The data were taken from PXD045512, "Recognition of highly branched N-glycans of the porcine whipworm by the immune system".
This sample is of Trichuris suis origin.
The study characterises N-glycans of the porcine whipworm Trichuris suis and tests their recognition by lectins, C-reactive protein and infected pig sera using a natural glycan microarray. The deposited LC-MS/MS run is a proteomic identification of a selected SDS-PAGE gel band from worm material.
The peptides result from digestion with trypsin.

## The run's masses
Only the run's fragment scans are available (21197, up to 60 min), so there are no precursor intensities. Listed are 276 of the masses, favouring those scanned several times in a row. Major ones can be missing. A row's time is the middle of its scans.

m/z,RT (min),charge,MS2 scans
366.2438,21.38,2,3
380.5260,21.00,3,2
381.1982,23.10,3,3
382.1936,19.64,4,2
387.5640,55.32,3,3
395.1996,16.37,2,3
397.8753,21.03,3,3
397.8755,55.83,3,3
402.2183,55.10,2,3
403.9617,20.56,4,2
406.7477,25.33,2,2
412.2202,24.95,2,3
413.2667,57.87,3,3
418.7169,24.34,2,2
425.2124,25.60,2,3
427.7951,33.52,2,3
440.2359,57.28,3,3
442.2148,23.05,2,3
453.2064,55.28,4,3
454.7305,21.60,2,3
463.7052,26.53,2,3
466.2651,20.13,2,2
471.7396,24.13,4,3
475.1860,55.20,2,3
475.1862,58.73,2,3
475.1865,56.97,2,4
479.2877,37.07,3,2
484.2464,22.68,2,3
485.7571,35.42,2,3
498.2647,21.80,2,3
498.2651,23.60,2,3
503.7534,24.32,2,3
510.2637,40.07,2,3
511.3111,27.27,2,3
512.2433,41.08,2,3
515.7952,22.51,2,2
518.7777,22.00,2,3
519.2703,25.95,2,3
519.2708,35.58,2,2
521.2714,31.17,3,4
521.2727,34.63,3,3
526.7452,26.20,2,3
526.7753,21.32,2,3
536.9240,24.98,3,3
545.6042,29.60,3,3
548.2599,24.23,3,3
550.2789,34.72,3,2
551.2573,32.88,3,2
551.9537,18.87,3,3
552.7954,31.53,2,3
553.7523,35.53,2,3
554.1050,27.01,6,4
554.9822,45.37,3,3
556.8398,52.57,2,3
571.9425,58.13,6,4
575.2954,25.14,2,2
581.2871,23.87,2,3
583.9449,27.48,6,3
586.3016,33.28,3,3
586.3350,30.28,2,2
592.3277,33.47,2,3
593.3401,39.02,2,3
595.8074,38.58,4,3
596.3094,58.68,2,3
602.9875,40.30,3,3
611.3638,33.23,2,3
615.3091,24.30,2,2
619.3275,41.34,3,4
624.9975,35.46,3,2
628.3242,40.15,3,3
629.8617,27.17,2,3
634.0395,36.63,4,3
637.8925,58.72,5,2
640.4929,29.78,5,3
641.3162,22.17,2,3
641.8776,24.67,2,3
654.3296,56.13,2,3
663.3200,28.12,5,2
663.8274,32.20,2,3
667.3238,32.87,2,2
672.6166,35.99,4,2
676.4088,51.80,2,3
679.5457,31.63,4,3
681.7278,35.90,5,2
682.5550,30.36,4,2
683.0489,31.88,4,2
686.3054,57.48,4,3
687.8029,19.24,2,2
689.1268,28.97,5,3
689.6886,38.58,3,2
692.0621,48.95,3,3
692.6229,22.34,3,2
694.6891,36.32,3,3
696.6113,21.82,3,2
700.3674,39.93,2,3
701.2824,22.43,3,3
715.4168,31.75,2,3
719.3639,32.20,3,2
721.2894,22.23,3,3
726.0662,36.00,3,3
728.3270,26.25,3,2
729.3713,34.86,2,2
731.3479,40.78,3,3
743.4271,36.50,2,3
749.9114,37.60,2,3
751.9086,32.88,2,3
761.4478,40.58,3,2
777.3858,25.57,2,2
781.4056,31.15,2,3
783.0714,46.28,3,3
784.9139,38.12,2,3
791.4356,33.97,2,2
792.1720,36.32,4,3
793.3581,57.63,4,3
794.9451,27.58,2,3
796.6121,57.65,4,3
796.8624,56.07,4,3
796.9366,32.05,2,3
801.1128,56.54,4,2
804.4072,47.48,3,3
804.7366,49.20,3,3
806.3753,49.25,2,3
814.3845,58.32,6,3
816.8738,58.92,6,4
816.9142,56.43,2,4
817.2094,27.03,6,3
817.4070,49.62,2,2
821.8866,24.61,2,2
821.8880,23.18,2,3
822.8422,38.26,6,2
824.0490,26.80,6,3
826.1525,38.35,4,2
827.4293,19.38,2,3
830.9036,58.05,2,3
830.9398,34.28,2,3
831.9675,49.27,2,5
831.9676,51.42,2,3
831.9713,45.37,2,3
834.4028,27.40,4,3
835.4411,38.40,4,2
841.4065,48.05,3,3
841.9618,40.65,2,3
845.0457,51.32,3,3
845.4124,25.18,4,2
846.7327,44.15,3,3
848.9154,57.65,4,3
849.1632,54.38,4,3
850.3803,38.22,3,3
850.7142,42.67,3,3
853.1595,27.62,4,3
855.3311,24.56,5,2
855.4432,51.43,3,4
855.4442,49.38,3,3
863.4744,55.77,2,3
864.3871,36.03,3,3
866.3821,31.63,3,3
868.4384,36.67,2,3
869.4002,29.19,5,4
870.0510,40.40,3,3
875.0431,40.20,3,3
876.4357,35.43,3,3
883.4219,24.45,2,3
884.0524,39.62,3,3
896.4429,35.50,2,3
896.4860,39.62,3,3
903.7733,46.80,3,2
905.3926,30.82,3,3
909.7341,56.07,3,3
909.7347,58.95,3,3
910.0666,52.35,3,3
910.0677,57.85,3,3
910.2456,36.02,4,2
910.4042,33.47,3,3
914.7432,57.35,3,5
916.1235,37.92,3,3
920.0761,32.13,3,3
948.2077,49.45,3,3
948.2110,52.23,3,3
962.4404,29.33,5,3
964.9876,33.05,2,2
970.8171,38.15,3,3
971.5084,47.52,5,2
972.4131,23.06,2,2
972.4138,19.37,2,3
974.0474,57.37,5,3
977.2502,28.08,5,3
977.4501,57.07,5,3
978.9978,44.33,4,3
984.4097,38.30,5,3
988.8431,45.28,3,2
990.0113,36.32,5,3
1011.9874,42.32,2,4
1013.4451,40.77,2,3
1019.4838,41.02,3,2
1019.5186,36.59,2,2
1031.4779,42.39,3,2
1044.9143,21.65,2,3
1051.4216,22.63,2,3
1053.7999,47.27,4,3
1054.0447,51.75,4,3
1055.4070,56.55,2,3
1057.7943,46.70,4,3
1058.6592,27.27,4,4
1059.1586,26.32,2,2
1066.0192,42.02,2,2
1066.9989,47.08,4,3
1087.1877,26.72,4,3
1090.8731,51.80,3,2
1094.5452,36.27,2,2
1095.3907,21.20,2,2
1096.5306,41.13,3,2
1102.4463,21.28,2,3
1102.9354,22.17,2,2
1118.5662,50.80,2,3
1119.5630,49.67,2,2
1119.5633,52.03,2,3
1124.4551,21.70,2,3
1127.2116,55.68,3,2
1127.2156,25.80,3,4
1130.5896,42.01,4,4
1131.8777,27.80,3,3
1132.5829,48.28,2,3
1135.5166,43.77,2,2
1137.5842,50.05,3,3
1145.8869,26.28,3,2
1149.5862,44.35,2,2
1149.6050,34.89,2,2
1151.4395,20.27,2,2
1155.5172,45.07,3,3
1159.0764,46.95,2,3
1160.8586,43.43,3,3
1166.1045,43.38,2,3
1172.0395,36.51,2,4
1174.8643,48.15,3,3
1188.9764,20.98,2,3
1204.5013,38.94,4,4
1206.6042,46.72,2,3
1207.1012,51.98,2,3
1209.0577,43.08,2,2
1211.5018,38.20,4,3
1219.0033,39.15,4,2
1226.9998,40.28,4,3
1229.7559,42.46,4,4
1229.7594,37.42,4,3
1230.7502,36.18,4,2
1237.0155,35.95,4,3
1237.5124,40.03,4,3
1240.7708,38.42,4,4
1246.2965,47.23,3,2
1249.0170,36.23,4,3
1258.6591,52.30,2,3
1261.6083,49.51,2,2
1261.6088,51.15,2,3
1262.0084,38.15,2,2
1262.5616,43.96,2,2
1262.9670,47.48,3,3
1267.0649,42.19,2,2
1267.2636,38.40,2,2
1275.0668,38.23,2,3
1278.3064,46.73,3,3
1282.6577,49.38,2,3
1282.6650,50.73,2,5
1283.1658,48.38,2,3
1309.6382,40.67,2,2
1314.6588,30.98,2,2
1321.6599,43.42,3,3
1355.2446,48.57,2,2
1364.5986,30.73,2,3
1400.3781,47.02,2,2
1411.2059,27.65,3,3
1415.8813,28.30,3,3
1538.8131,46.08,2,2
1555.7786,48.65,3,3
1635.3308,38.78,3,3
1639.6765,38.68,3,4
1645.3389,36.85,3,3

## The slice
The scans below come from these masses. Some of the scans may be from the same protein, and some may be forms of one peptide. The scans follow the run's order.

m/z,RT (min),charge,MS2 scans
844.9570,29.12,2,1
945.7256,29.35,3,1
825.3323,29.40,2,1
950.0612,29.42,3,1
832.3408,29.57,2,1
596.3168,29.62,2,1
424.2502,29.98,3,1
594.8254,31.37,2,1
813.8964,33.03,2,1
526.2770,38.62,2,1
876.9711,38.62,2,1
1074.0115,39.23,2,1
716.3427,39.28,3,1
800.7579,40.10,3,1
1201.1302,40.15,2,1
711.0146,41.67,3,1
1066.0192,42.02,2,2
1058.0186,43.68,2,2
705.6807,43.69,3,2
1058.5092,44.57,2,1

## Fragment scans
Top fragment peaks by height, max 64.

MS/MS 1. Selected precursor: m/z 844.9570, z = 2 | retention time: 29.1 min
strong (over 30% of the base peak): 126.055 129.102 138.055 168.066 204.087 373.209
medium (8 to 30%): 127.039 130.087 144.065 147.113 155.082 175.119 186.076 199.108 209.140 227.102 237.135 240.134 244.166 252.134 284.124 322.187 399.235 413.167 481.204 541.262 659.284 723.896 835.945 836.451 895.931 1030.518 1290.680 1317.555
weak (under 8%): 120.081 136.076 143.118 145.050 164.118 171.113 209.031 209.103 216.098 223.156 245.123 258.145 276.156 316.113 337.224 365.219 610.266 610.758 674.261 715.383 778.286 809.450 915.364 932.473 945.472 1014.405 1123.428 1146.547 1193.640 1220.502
Assignment: IERPGNNVTLVSFSR (prob. 0.90)
From: Pyruvate dehydrogenase E1 component subunit beta (M514_09121, A0A085N5L4)
Identified fragments:
imm(F)	120.081
y1	175.119
y2-NH3	245.123
b3	399.235
y13-NH3^2+	715.383
y13^2+	723.896
y7	809.450
prec-H2O^2+	835.945
prec-NH3^2+	836.451
y12	1290.680

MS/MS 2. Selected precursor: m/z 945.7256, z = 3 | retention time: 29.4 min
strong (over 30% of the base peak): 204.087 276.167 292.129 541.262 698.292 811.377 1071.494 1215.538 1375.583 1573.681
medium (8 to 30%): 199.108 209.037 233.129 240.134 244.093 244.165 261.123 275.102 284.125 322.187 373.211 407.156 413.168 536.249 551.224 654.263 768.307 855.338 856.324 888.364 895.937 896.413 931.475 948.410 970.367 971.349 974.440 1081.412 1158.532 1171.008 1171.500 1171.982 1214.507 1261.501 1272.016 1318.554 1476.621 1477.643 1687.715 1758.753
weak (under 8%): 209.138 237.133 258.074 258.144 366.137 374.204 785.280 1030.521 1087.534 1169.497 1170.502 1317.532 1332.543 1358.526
Assignment: YQDSPTC[Carbamidomethyl]SHANPTC[Carbamidomethyl]GSPYLFC[Carbamidomethyl]DTR via the M+1 peak (prob. 0.99)
From: Tyrosinase copper-binding domain-containing protein (M513_03173, A0A085N949)
Identified fragments:
internal PT	199.108
internal PY-CO	233.129
internal QD	244.093
internal PY	261.123
b2-NH3	275.102
y2	276.167
b2	292.129
internal PYL	374.204
b3	407.156
y8^2+	536.249
y4	551.224
internal PTC[Carbamidomethyl]SHA	654.263
y5	698.292
y6	811.377
y16^2+	948.410
y7	974.440
y8	1071.494
y9	1158.532
y20^2+	1171.008
y20^2+ iso1	1171.500
y21^2+	1214.507
y10	1215.538
b11	1261.501
y22^2+	1272.016
b12	1358.526
y11	1375.583
y12	1476.621
y13	1573.681
y14	1687.715
y15	1758.753

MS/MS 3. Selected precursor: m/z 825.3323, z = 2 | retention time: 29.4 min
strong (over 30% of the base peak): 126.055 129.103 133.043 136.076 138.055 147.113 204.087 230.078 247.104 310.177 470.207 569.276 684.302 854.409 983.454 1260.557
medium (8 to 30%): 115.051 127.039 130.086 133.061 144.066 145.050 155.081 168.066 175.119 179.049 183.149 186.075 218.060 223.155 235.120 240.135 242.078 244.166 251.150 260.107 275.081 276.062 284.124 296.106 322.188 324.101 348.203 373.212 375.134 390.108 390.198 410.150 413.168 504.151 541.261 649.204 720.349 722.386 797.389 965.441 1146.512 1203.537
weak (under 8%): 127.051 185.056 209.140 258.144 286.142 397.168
Assignment: GGDC[Carbamidomethyl]GGYEGLDVC[Carbamidomethyl]YK (prob. 0.99)
From: Tyrosinase copper-binding domain-containing protein (M513_03173, A0A085N949)
Identified fragments:
b2	115.051
y1-H2O	129.103
y1-NH3	130.086
imm(C(cam))	133.043
imm(Y)	136.076
y1	147.113
internal C[Carbamidomethyl]G	218.060
b3	230.078
internal VC[Carbamidomethyl]	260.107
internal C[Carbamidomethyl]GG	275.081
internal GLD	286.142
internal C[Carbamidomethyl]Y-CO	296.106
y2	310.177
internal C[Carbamidomethyl]Y	324.101
internal DVC[Carbamidomethyl]	375.134
b4	390.108
y3	470.207
b6	504.151
y4	569.276
b7-H2O	649.204
y5	684.302
y6	797.389
y7	854.409
y8-H2O	965.441
y8	983.454
y9	1146.512
y10	1203.537
y11	1260.557

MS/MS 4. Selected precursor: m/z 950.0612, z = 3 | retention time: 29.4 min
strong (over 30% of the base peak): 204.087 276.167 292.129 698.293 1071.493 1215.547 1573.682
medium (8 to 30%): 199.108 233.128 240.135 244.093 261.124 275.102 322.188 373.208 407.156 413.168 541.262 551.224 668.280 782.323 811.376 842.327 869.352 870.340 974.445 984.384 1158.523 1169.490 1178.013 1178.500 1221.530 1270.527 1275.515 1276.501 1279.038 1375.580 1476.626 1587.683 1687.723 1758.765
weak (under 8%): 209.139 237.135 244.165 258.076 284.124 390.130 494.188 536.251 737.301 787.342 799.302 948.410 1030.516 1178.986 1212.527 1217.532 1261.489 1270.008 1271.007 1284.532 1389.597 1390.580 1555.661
Assignment: YQDSPTC[Propionamide]SHANPTC[Carbamidomethyl]GSPYLFC[Carbamidomethyl]DTR (prob. 0.70)
From: Tyrosinase copper-binding domain-containing protein (M513_03173, A0A085N949), if the peptide is right
Identified fragments:
internal PT	199.108
internal PY-CO	233.128
internal QD	244.093
internal PY	261.124
b2-NH3	275.102
y2	276.167
b2	292.129
b3-NH3	390.130
b3	407.156
b4	494.188
y8^2+	536.251
y4	551.224
internal PTC[Propionamide]SHA	668.280
y5	698.293
b13^2+	737.301
y13^2+	787.342
y6	811.376
y16^2+	948.410
y7	974.445
y8	1071.493
y9	1158.523
y20-NH3^2+	1169.490
y20^2+	1178.013
y10	1215.547
y21^2+	1221.530
y22-NH3^2+	1270.527
b11	1275.515
y22^2+	1279.038
y11	1375.580
y12	1476.626
y13-H2O	1555.661
y13	1573.682
y14	1687.723
y15	1758.765

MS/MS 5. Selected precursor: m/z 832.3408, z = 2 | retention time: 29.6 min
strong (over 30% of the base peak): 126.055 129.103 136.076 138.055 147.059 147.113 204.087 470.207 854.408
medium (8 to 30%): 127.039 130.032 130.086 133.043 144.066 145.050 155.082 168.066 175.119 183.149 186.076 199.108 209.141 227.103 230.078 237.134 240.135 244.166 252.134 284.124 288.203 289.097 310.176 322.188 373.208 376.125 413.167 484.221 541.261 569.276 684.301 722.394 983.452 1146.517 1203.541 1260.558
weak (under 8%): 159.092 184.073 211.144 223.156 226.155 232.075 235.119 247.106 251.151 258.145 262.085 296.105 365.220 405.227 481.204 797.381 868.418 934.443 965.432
Compared with scan 3, this peptide measures about 14.02 Da heavier. The peaks in common include that scan's y4, y5, y6, y7, y8, y9, y10 and y11.
Assignment: GGDC[Propionamide]GGYEGLDVC[Carbamidomethyl]YK (prob. 0.90)
From: Tyrosinase copper-binding domain-containing protein (M513_03173, A0A085N949)
Identified fragments:
y1-H2O	129.103
y1-NH3	130.086
imm(C(cam))	133.043
imm(Y)	136.076
y1	147.113
b3	230.078
internal C[Propionamide]GG	289.097
y2	310.176
y3	470.207
y4	569.276
y5	684.301
y6	797.381
y7	854.408
y8-H2O	965.432
y8	983.452
y9	1146.517
y10	1203.541
y11	1260.558

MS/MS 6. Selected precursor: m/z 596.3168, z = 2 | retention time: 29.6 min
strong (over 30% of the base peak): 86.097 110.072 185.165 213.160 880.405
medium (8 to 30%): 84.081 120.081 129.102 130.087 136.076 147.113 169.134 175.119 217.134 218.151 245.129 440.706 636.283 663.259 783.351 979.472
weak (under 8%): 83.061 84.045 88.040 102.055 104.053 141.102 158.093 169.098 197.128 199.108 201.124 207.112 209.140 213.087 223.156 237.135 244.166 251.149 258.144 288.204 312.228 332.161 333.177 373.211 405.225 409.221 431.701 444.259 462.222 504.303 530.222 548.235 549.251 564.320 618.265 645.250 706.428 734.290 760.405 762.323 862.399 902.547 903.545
Assignment: VIVPFSSEDAK (prob. 0.99)
From: Pyruvate dehydrogenase E1 component subunit beta (M514_09121, A0A085N5L4)
Identified fragments:
imm(E-H2O)	84.045
imm(K-NH3)	84.081
imm(L/I)	86.097
imm(D)	88.040
imm(E)	102.055
imm(F)	120.081
y1-H2O	129.102
y1-NH3	130.087
y1	147.113
internal VP-CO	169.134
a2	185.165
internal VP	197.128
y2-NH3	201.124
b2	213.160
internal PF-CO	217.134
y2	218.151
internal PF	245.129
b3	312.228
internal PFS	332.161
y3	333.177
y8-H2O^2+	431.701
y8^2+	440.706
y4	462.222
internal PFSSE	548.235
y5	549.251
y6	636.283
internal PFSSED	663.259
y7	783.351
y8-H2O	862.399
y8	880.405
y9	979.472

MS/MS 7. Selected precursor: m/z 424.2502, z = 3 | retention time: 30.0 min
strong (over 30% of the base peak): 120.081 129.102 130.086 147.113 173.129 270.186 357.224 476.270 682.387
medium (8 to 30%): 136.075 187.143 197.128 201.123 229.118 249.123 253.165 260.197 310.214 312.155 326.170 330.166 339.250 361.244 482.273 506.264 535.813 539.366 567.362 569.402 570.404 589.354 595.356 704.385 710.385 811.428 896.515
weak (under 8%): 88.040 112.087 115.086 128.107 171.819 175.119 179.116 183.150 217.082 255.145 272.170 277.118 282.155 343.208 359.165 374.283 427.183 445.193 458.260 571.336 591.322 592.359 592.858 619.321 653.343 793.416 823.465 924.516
Assignment: SLRPLDLDTIK (prob. 0.99)
From: Pyruvate dehydrogenase E1 component subunit beta (M514_09121, A0A085N5L4)
Identified fragments:
imm(D)	88.040
imm(R-NH3)	112.087
y1-H2O	129.102
y1-NH3	130.086
y1	147.113
a2	173.129
b3^2+	179.116
b2	201.123
internal DT	217.082
internal LD	229.118
y2	260.197
internal LDT-H2O	312.155
internal PLD	326.170
internal LDT	330.166
b3	357.224
y3	361.244
internal DLDT	445.193
y4-H2O	458.260
y4	476.270
internal RPLD	482.273
y9^2+	535.813
a5	539.366
b5	567.362
y5	589.354
y10^2+	592.359
y10^2+ iso1	592.858
b6	682.387
y6	704.385
y8-H2O	896.515

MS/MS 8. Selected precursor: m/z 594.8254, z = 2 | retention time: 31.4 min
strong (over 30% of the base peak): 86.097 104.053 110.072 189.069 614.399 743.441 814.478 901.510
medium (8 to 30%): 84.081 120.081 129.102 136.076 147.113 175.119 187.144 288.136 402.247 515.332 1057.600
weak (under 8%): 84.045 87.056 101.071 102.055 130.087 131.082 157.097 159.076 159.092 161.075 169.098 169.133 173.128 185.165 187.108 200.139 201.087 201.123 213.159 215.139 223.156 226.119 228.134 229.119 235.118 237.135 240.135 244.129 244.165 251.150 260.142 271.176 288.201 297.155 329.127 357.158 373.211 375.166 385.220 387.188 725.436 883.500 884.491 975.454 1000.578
Assignment: MGVSAEVINLR (prob. 0.99)
From: Pyruvate dehydrogenase E1 component subunit beta (M514_09121, A0A085N5L4)
Identified fragments:
imm(E-H2O)	84.045
imm(L/I)	86.097
imm(N)	87.056
imm(E)	102.055
imm(M)	104.053
internal GV-CO	129.102
internal SA-CO	131.082
internal GV	157.097
internal SA	159.076
a2	161.075
internal VS-H2O	169.098
y1	175.119
internal VI-CO	185.165
internal VS	187.108
b2	189.069
internal IN-CO	200.139
internal AE	201.087
internal EV-CO	201.123
internal VI	213.159
internal GVS-H2O	226.119
internal IN	228.134
internal EV	229.119
internal GVS	244.129
a3	260.142
y2-NH3	271.176
b3	288.136
y2	288.201
b4-H2O	357.158
b4	375.166
y3-NH3	385.220
internal VSAE	387.188
y3	402.247
y4	515.332
y5	614.399
y6-H2O	725.436
y6	743.441
y7	814.478
y8-H2O	883.500
y8-NH3	884.491
y8	901.510
y9	1000.578
y10	1057.600

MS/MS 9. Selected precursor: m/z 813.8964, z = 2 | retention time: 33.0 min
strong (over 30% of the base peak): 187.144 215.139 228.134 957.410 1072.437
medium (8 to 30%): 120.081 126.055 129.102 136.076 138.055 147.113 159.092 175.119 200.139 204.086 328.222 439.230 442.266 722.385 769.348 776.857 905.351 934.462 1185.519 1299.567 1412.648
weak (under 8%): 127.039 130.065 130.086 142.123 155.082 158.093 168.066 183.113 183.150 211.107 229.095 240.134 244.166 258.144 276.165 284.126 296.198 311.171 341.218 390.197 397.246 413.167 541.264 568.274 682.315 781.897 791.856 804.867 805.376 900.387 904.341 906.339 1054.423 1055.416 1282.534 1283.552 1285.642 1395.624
Assignment: TILNIDGMSNEYTR (prob. 0.99)
From: Tyrosinase copper-binding domain-containing protein (M513_03173, A0A085N949)
Identified fragments:
imm(Y)	136.076
y1-NH3	158.093
y1	175.119
a2	187.144
internal LN-CO	200.139
b2	215.139
internal LN	228.134
y2	276.165
b3	328.222
internal ILN	341.218
y3	439.230
b4	442.266
y4	568.274
y5	682.315
y6	769.348
prec-NH3^2+	805.376
y7	900.387
y8	957.410
y9-H2O	1054.423
y9-NH3	1055.416
y9	1072.437
y10	1185.519
y11-NH3	1282.534
y11	1299.567
y12-NH3	1395.624
y12	1412.648

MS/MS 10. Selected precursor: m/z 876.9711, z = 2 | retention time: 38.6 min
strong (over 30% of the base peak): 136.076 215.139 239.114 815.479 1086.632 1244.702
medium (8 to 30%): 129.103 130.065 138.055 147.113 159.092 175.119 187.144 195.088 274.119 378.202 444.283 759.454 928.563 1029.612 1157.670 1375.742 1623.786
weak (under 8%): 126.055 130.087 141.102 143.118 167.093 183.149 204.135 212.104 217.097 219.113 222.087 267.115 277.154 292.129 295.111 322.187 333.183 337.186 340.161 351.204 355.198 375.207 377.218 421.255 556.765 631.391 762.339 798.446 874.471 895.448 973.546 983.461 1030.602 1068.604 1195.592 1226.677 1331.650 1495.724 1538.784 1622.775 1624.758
Assignment: TLYMSAGTLPSPIVFR (prob. 0.99)
From: Pyruvate dehydrogenase E1 component subunit beta (M514_09121, A0A085N5L4)
Identified fragments:
imm(Y)	136.076
y1	175.119
a2	187.144
b2	215.139
internal YM-CO	267.115
internal LY	277.154
internal YM	295.111
y2	322.187
b3	378.202
y3	421.255
y5	631.391
y7-NH3	798.446
y7	815.479
y8	928.563
y9	1029.612
y10	1086.632
y11	1157.670
y12	1244.702
y13	1375.742

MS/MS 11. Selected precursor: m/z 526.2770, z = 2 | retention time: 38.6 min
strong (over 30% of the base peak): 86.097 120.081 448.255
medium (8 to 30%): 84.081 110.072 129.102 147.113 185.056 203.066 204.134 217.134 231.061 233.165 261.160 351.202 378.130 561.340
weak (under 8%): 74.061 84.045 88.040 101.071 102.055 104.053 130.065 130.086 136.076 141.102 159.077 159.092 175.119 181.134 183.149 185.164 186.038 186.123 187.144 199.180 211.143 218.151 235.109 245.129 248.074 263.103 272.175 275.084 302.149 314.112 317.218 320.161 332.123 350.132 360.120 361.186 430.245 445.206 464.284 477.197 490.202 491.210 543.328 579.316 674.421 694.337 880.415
Assignment: DDFLIPFGK (prob. 0.99)
From: Pyruvate dehydrogenase E1 component subunit beta (M514_09121, A0A085N5L4)
Identified fragments:
imm(K-NH3)	84.081
imm(L/I)	86.097
a1	88.040
imm(F)	120.081
y1-H2O	129.102
y1-NH3	130.086
y1	147.113
internal IP-CO	183.149
y2-H2O	186.123
a2	203.066
y2	204.134
internal IP	211.143
internal PF-CO	217.134
b2	231.061
internal FL-CO	233.165
internal DF-CO	235.109
internal PF	245.129
internal FL	261.160
internal DF	263.103
internal PFG	302.149
a3	350.132
y3	351.202
b3-H2O	360.120
b3	378.130
y4-H2O	430.245
y4	448.255
b4	491.210
y5	561.340
y6	674.421

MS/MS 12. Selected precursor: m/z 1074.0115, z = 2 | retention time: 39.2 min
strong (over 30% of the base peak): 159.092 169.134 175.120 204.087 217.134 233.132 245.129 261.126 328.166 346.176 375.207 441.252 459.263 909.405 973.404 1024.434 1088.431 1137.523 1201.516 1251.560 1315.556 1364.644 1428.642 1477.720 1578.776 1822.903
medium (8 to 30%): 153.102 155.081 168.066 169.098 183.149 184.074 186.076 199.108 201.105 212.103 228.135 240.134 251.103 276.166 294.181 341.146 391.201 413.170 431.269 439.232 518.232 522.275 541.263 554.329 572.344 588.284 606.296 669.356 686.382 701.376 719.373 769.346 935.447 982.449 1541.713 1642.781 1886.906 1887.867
Against scan 9, this peptide measures about 520.23 Da heavier. Recurring here: scan 9's y1, y2, y3 and y6.
Assignment: M[Oxidation]LPFTILNIDGM[Oxidation]SNEYTR (prob. 0.99)
From: Tyrosinase copper-binding domain-containing protein (M513_03173, A0A085N949)
Identified fragments:
y1	175.120
a2	233.132
b2	261.126
y2	276.166
b3-CH4SO	294.181
internal PFT-H2O	328.166
internal PFT	346.176
y3	439.232
b4-CH4SO	441.252
internal LPFT	459.263
internal PFTIL	572.344
b5-H2O	588.284
b5	606.296
b6-H2O	701.376
b6	719.373
y6	769.346
y8-CH4SO	909.405
y16-NH3^2+	935.447
y8	973.404
y9-CH4SO	1024.434
y9	1088.431
y10-CH4SO	1137.523
y10	1201.516
y11-CH4SO	1251.560
y11	1315.556
y12-CH4SO	1364.644
y12	1428.642
y13-CH4SO	1477.720
y13	1541.713
y14-CH4SO	1578.776
y14	1642.781
y16-CH4SO	1822.903
y16	1886.906

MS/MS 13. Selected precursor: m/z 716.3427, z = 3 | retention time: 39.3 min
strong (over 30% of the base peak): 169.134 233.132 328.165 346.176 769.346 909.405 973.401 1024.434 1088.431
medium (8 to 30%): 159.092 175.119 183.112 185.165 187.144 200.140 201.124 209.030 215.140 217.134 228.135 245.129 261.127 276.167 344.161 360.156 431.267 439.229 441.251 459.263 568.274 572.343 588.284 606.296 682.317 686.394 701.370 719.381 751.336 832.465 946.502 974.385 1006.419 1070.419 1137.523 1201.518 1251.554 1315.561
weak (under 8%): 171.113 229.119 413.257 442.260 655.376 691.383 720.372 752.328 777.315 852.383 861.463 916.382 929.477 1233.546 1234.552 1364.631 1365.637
The same neutral mass as scan 12, at another charge and at about the same time. Shared peaks include scan 12's y1, y2, y3, y6, y8, y9, y10 and y11.
Assignment: M[Oxidation]LPFTILNIDGM[Oxidation]SNEYTR (prob. 0.99)
From: Tyrosinase copper-binding domain-containing protein (M513_03173, A0A085N949)
Identified fragments:
y1	175.119
internal TI-CO	187.144
internal LN-CO	200.140
internal ID-CO	201.124
internal TI	215.140
internal PF-CO	217.134
internal LN	228.135
internal ID	229.119
a2	233.132
internal PF	245.129
b2	261.127
y2	276.167
internal PFT-H2O	328.165
internal PFT	346.176
y3	439.229
b4-CH4SO	441.251
internal LPFT	459.263
y4	568.274
internal PFTIL	572.343
b5-H2O	588.284
b5	606.296
y5	682.317
a6	691.383
b6-H2O	701.370
b6	719.381
y6-H2O	751.336
y6-NH3	752.328
y6	769.346
b7	832.465
y7-CH4SO	852.383
y8-CH4SO	909.405
y7	916.382
b8-NH3	929.477
b8	946.502
y8	973.401
y9-CH4SO	1024.434
y9-H2O	1070.419
y9	1088.431
y10-CH4SO	1137.523
y10	1201.518
y11-CH4SO	1251.554
y11	1315.561

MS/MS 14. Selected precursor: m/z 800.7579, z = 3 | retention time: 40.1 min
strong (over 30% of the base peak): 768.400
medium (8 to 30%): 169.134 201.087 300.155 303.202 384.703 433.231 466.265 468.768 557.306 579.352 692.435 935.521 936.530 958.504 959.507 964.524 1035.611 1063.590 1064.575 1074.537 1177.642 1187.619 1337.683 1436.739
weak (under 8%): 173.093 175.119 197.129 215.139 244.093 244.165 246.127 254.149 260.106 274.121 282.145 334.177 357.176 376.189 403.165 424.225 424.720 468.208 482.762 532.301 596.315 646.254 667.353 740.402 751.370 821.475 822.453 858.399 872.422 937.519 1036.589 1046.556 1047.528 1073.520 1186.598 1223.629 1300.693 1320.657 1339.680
Assignment: TAIRDPNPVVC[Carbamidomethyl]LENELLYGVK (prob. 0.99)
From: Pyruvate dehydrogenase E1 component subunit beta (M514_09121, A0A085N5L4)
Identified fragments:
internal PV-CO	169.134
b2	173.093
internal PV	197.129
internal EN	244.093
internal C[Carbamidomethyl]L-CO	246.127
internal VC[Carbamidomethyl]	260.106
internal C[Carbamidomethyl]L	274.121
y3	303.202
internal LYG	334.177
internal LEN	357.176
b7-NH3^2+	376.189
b7^2+	384.703
internal C[Carbamidomethyl]LE	403.165
b8-H2O^2+	424.225
b8-NH3^2+	424.720
b8^2+	433.231
y4	466.265
b9^2+	482.762
b10^2+	532.301
b5	557.306
y5	579.352
y6	692.435
a7	740.402
b7-NH3	751.370
b7	768.400
y7	821.475
y8	935.521
a9	936.530
b17-NH3^2+	959.507
b9	964.524
b10-NH3	1046.556
y9-NH3	1047.528
b10	1063.590
y9	1064.575
y10	1177.642
b11	1223.629
y11-NH3	1320.657
y11	1337.683
y12	1436.739

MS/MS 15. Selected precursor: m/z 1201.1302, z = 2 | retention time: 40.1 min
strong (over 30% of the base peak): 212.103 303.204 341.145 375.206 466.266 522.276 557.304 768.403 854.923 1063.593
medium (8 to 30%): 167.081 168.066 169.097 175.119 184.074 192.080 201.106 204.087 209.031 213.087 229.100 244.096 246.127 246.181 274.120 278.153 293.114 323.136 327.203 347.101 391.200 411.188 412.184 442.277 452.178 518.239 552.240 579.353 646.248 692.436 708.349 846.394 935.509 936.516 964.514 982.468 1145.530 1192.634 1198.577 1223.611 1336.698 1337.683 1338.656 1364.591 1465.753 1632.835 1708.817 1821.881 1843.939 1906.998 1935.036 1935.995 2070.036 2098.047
Assignment: TAIRDPNPVVC[Carbamidomethyl]LENELLYGVK via the M+1 peak (prob. 0.99)
From: Pyruvate dehydrogenase E1 component subunit beta (M514_09121, A0A085N5L4)
Identified fragments:
internal PN	212.103
internal DP	213.087
internal C[Carbamidomethyl]L-CO	246.127
y2	246.181
internal C[Carbamidomethyl]L	274.120
y3	303.204
b4	442.277
y4	466.266
b5	557.304
y5	579.353
y6	692.436
b7	768.403
b15-NH3^2+	846.394
b15^2+	854.923
y8	935.509
y8 iso1	936.516
b9	964.514
b10	1063.593
b11	1223.611
b12	1336.698
y11	1337.683
b13	1465.753
y14	1632.835
b15	1708.817
b16	1821.881
y16	1843.939
a17	1906.998
b17	1935.036
b18	2098.047

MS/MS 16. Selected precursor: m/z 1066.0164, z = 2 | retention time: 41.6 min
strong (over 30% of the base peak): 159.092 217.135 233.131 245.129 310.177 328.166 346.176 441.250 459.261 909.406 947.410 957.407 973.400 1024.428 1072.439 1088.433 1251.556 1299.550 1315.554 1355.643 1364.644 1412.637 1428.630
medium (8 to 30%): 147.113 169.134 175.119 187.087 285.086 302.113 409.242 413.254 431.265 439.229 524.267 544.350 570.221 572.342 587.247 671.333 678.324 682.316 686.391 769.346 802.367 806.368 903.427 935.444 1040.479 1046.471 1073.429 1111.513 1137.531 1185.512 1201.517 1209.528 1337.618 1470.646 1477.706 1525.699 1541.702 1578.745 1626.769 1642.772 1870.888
Compared with scan 13, the neutral mass is about 15.99 Da lighter. Shared peaks include that scan's y1, y3, y5, y6, y8, y9, y10 and y11.
Assignment: MLPFTILNIDGM[Oxidation]SNEYTR (prob. 0.98)
From: Tyrosinase copper-binding domain-containing protein (M513_03173, A0A085N949)
Identified fragments:
y1	175.119
a2	217.135
b2	245.129
internal PFT-H2O	328.166
internal PFT	346.176
y3	439.229
internal LPFT	459.261
internal PFTIL	572.342
y5	682.316
internal PFTILN	686.391
y6	769.346
y8-CH4SO	909.406
y16-NH3^2+	935.444
y8	973.400
y9-CH4SO	1024.428
y9	1088.433
y10	1201.517
y11-CH4SO	1251.556
y11	1315.554
y12-CH4SO	1364.644
y12	1428.630
y13	1541.702
y14	1642.772

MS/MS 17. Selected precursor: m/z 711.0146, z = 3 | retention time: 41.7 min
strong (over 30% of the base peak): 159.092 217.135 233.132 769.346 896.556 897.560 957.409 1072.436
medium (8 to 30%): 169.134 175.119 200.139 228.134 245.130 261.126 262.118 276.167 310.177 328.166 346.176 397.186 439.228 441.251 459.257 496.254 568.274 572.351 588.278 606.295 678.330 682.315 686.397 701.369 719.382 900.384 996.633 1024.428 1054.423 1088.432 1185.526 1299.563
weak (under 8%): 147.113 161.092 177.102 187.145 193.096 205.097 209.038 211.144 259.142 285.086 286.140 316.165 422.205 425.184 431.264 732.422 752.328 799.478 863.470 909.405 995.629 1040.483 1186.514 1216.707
Same neutral mass as scan 16, in a different charge state and at about the same time. A modification may sit on another residue here, which would move the fragments between the two sites. Shared peaks include scan 16's y1, y3, y5 and y6.
Assignment: M[Oxidation]LPFTILNIDGMSNEYTR (prob. 0.99)
From: Tyrosinase copper-binding domain-containing protein (M513_03173, A0A085N949)
Identified fragments:
y1	175.119
internal LN-CO	200.139
internal LP	211.144
internal PF-CO	217.135
internal LN	228.134
a2	233.132
internal PF	245.130
y2-NH3	259.142
b2	261.126
y2	276.167
internal IDG	286.140
internal PFT-H2O	328.166
internal PFT	346.176
y3-NH3	422.205
y3	439.228
b4-CH4SO	441.251
internal LPFT	459.257
y4	568.274
b5	606.295
y5	682.315
b6-H2O	701.369
b6	719.382
y6	769.346
y7	900.384
y8	957.409
y9-H2O	1054.423
y9	1072.436
y10	1185.526
y11	1299.563
Probable second peptide in the scan: GFGYVPLVEVLAR, charge 2, m/z 710.40; its peaks: b2 205.097, b3 262.118, b4 425.184, y8 896.556, y9 995.629

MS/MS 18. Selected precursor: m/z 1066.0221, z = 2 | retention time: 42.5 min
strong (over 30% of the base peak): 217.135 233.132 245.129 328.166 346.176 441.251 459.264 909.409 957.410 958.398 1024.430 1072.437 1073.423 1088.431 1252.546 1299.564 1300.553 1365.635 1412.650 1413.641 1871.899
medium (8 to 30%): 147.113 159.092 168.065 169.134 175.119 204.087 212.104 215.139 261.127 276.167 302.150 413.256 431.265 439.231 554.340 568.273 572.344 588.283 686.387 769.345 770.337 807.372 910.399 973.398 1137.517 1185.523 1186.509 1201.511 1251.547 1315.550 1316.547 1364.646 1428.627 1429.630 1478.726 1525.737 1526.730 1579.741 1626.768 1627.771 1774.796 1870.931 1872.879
Same neutral mass as scan 17, in a different charge state. Recurring here: scan 17's y2, y3, y4, y6, y8, y9, y10 and y11.
Assignment: M[Oxidation]LPFTILNIDGMSNEYTR (prob. 0.90)
From: Tyrosinase copper-binding domain-containing protein (M513_03173, A0A085N949)
Identified fragments:
y1	175.119
a2	233.132
b2	261.127
y2	276.167
internal PFT-H2O	328.166
internal PFT	346.176
y3	439.231
b4-CH4SO	441.251
internal LPFT	459.264
y4	568.273
internal PFTIL	572.344
b5-H2O	588.283
internal PFTILN	686.387
y6	769.345
y8	957.410
y9	1072.437
y10	1185.523
y11	1299.564
y12	1412.650
y12 iso1	1413.641
y13	1525.737
y14	1626.768
y14 iso1	1627.771

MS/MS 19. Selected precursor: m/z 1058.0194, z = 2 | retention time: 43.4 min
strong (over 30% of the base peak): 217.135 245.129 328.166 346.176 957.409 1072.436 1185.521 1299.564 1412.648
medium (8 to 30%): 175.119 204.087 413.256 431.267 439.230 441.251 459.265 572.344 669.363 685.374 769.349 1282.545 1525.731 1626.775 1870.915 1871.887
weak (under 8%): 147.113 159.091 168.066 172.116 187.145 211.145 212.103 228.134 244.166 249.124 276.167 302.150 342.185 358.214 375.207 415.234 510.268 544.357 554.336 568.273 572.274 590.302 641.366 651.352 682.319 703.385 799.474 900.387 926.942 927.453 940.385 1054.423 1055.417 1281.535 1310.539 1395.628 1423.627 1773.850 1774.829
Compared with scan 16, the neutral mass is about 15.99 Da lighter. Recurring here: scan 16's b2, y1, y3, y5 and y6. Moved by the same mass: that scan's y8 to 957.409, y9 to 1072.436, y10 to 1185.521, y11 to 1299.564, y12 to 1412.648.
Assignment: MLPFTILNIDGMSNEYTR (prob. 0.99)
From: Tyrosinase copper-binding domain-containing protein (M513_03173, A0A085N949)
Identified fragments:
y1	175.119
internal LP	211.145
a2	217.135
internal LN	228.134
b2	245.129
internal FT	249.124
y2	276.167
internal PFT-H2O	328.166
b3	342.185
internal PFT	346.176
internal LPF	358.214
y3	439.230
y4	568.273
internal PFTIL	572.344
b5	590.302
y5	682.319
b6-H2O	685.374
b6	703.385
y6	769.349
y7	900.387
y16-H2O^2+	926.942
y8-NH3	940.385
y8	957.409
y9-H2O	1054.423
y9-NH3	1055.417
y9	1072.436
y10	1185.521
y11-NH3	1282.545
y11	1299.564
y12-NH3	1395.628
y12	1412.648
y13	1525.731
y14	1626.775
y15	1773.850
y16	1870.915

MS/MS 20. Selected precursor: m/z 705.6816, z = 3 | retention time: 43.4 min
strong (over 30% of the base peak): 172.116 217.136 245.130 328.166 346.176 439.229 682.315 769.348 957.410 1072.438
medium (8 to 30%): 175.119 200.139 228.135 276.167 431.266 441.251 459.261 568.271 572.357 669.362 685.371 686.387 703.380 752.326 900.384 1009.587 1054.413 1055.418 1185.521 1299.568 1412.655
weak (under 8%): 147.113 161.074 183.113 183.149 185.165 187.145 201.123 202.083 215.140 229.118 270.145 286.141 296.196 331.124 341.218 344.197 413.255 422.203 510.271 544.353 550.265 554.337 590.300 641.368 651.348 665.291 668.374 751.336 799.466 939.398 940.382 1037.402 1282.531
Same neutral mass as scan 19, in a different charge state and at about the same time. Recurring here: scan 19's y5, y6, y7, y8, y9, y10, y11 and y12.
Assignment: MLPFTILNIDGMSNEYTR (prob. 0.99)
From: Tyrosinase copper-binding domain-containing protein (M513_03173, A0A085N949)
Identified fragments:
y1	175.119
internal TI-CO	187.145
internal LN-CO	200.139
internal ID-CO	201.123
internal SN	202.083
internal TI	215.140
a2	217.136
internal LN	228.135
internal ID	229.118
b2	245.130
y2	276.167
internal IDG	286.141
internal PFT-H2O	328.166
internal SNE	331.124
internal ILN	341.218
internal PFT	346.176
y3-NH3	422.203
y3	439.229
internal LPFT	459.261
y4-H2O	550.265
y4	568.271
b5	590.300
y5-NH3	665.291
y5	682.315
b6-H2O	685.371
internal PFTILN	686.387
b6	703.380
y6-H2O	751.336
y6-NH3	752.326
y6	769.348
y7	900.384
y8-H2O	939.398
y8-NH3	940.382
y8	957.410
y9-NH3	1055.418
y9	1072.438
y10	1185.521
y11-NH3	1282.531
y11	1299.568
y12	1412.655

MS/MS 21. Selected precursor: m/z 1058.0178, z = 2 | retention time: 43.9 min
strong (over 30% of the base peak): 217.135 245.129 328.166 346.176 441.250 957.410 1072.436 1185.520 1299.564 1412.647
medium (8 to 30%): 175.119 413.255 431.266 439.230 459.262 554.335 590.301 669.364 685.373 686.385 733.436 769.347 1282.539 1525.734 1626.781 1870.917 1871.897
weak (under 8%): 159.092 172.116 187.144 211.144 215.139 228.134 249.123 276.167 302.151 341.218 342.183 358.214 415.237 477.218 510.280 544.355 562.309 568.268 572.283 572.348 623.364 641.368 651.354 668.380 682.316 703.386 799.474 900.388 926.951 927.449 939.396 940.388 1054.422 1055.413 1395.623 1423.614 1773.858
The same neutral mass as scan 20, in a different charge state. Recurring here: that scan's y5, y6, y7, y8, y9, y10, y11 and y12.
Assignment: MLPFTILNIDGMSNEYTR (prob. 0.99)
From: Tyrosinase copper-binding domain-containing protein (M513_03173, A0A085N949)
Identified fragments:
y1	175.119
internal TI-CO	187.144
internal LP	211.144
internal TI	215.139
a2	217.135
internal LN	228.134
b2	245.129
internal FT	249.123
y2	276.167
internal PFT-H2O	328.166
internal ILN	341.218
b3	342.183
internal PFT	346.176
internal LPF	358.214
y3	439.230
internal LPFT	459.262
a5	562.309
y4	568.268
internal PFTIL	572.348
b5	590.301
y5	682.316
b6-H2O	685.373
internal PFTILN	686.385
b6	703.386
y6	769.347
y7	900.388
y16-H2O^2+	926.951
y16-NH3^2+	927.449
y8-H2O	939.396
y8-NH3	940.388
y8	957.410
y9-H2O	1054.422
y9-NH3	1055.413
y9	1072.436
y10	1185.520
y11-NH3	1282.539
y11	1299.564
y12-NH3	1395.623
y12	1412.647
y13	1525.734
y14	1626.781
y15	1773.858
y16	1870.917

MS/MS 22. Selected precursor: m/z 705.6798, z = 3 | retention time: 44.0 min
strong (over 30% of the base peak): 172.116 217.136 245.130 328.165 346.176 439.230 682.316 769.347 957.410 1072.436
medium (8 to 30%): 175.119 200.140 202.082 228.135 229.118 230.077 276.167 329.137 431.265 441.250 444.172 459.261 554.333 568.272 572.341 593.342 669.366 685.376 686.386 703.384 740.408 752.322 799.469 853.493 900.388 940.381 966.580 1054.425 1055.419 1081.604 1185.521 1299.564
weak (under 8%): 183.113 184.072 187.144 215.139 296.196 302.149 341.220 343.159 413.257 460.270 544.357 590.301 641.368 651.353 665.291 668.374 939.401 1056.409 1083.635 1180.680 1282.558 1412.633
Same neutral mass as scan 21, at another charge and at about the same time. The peaks in common include that scan's y4, y5, y6, y7, y8, y9, y10 and y11.
Assignment: MLPFTILNIDGMSNEYTR (prob. 0.99)
From: Tyrosinase copper-binding domain-containing protein (M513_03173, A0A085N949)
Identified fragments:
y1	175.119
internal SN-H2O	184.072
internal TI-CO	187.144
internal LN-CO	200.140
internal SN	202.082
internal TI	215.139
a2	217.136
internal LN	228.135
internal ID	229.118
b2	245.130
y2	276.167
internal PFT-H2O	328.165
internal ILN	341.220
internal NID	343.159
internal PFT	346.176
y3	439.230
internal LPFT	459.261
y4	568.272
internal PFTIL	572.341
b5	590.301
y5-NH3	665.291
y5	682.316
b6-H2O	685.376
internal PFTILN	686.386
b6	703.384
y6-NH3	752.322
y6	769.347
y7	900.388
y8-H2O	939.401
y8-NH3	940.381
y8	957.410
y9-H2O	1054.425
y9-NH3	1055.419
y9	1072.436
y10	1185.521
y11	1299.564

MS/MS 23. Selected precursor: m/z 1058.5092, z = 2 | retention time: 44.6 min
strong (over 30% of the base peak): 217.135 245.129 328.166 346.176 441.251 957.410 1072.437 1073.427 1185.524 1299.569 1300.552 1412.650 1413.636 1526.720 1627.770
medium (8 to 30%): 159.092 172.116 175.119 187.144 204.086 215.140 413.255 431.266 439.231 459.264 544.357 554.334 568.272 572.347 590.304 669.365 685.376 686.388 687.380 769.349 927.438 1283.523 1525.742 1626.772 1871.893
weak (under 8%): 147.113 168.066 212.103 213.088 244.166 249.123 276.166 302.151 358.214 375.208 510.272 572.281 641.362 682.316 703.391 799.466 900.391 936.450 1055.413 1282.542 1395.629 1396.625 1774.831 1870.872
Against scan 19, this peptide measures about 0.98 Da heavier. Recurring here: scan 19's y3, y4, y5, y6, y7, y8, y9 and y10. Moved by the same mass: scan 19's y11 to 1300.552, y12 to 1413.636, y13 to 1526.720, y14 to 1627.770, y15 to 1774.831.
Assignment: MLPFTILN[Deamidated]IDGMSNEYTR (prob. 0.98)
From: Tyrosinase copper-binding domain-containing protein (M513_03173, A0A085N949)
Identified fragments:
y1	175.119
internal TI-CO	187.144
internal TI	215.140
a2	217.135
b2	245.129
internal FT	249.123
y2	276.166
internal PFT-H2O	328.166
internal PFT	346.176
internal LPF	358.214
y3	439.231
internal LPFT	459.264
y4	568.272
internal PFTIL	572.347
b5	590.304
y5	682.316
b6-H2O	685.376
b6	703.391
y6	769.349
y7	900.391
y16-H2O^2+	927.438
y16^2+	936.450
y8	957.410
y9-NH3	1055.413
y9	1072.437
y10	1185.524
y11-H2O	1282.542
y11-NH3	1283.523
y11	1300.552
y12-H2O	1395.629
y12-H2O iso1	1396.625
y12	1413.636
y13	1526.720
y14	1627.770
y15	1774.831
y16	1871.893

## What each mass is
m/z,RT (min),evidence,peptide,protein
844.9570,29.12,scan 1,IERPGNNVTLVSFSR,Pyruvate dehydrogenase E1 component subunit beta (A0A085N5L4)
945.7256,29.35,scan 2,YQDSPTC[Carbamidomethyl]SHANPTC[Carbamidomethyl]GSPYLFC[Carbamidomethyl]DTR via the M+1 peak,Tyrosinase copper-binding domain-containing protein (A0A085N949)
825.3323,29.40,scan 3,GGDC[Carbamidomethyl]GGYEGLDVC[Carbamidomethyl]YK,Tyrosinase copper-binding domain-containing protein (A0A085N949)
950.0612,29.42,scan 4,YQDSPTC[Propionamide]SHANPTC[Carbamidomethyl]GSPYLFC[Carbamidomethyl]DTR (uncertain),"Tyrosinase copper-binding domain-containing protein (A0A085N949), if the peptide is right"
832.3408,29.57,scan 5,GGDC[Propionamide]GGYEGLDVC[Carbamidomethyl]YK,Tyrosinase copper-binding domain-containing protein (A0A085N949)
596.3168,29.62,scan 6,VIVPFSSEDAK,Pyruvate dehydrogenase E1 component subunit beta (A0A085N5L4)
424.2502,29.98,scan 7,SLRPLDLDTIK,Pyruvate dehydrogenase E1 component subunit beta (A0A085N5L4)
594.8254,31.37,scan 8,MGVSAEVINLR,Pyruvate dehydrogenase E1 component subunit beta (A0A085N5L4)
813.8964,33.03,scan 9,TILNIDGMSNEYTR,Tyrosinase copper-binding domain-containing protein (A0A085N949)
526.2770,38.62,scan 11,DDFLIPFGK,Pyruvate dehydrogenase E1 component subunit beta (A0A085N5L4)
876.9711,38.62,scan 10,TLYMSAGTLPSPIVFR,Pyruvate dehydrogenase E1 component subunit beta (A0A085N5L4)
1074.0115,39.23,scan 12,M[Oxidation]LPFTILNIDGM[Oxidation]SNEYTR,Tyrosinase copper-binding domain-containing protein (A0A085N949)
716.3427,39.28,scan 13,M[Oxidation]LPFTILNIDGM[Oxidation]SNEYTR,Tyrosinase copper-binding domain-containing protein (A0A085N949)
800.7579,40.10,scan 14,TAIRDPNPVVC[Carbamidomethyl]LENELLYGVK,Pyruvate dehydrogenase E1 component subunit beta (A0A085N5L4)
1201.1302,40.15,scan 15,TAIRDPNPVVC[Carbamidomethyl]LENELLYGVK via the M+1 peak,Pyruvate dehydrogenase E1 component subunit beta (A0A085N5L4)
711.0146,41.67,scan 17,M[Oxidation]LPFTILNIDGMSNEYTR,Tyrosinase copper-binding domain-containing protein (A0A085N949)
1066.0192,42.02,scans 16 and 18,MLPFTILNIDGM[Oxidation]SNEYTR,Tyrosinase copper-binding domain-containing protein (A0A085N949)
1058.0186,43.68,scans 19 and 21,MLPFTILNIDGMSNEYTR,Tyrosinase copper-binding domain-containing protein (A0A085N949)
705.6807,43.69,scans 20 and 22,MLPFTILNIDGMSNEYTR,Tyrosinase copper-binding domain-containing protein (A0A085N949)
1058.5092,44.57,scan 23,MLPFTILN[Deamidated]IDGMSNEYTR,Tyrosinase copper-binding domain-containing protein (A0A085N949)

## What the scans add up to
- Scans 1, 6, 7, 8, 10, 11, 14 and 15: 7 peptides of Pyruvate dehydrogenase E1 component subunit beta (M514_09121, A0A085N5L4). These scans cover residues 110-125, 154-164, 169-189, 199-207, 210-224 and 239-260 of its 340 residues.
- Scans 2, 3, 5, 9, 12, 13, 16, 17, 18, 19, 20, 21, 22 and 23: 4 peptides of Tyrosinase copper-binding domain-containing protein (M513_03173, A0A085N949). These scans cover residues 388-405, 410-433 and 444-458 of its 467 residues. Scan 4 may belong here too.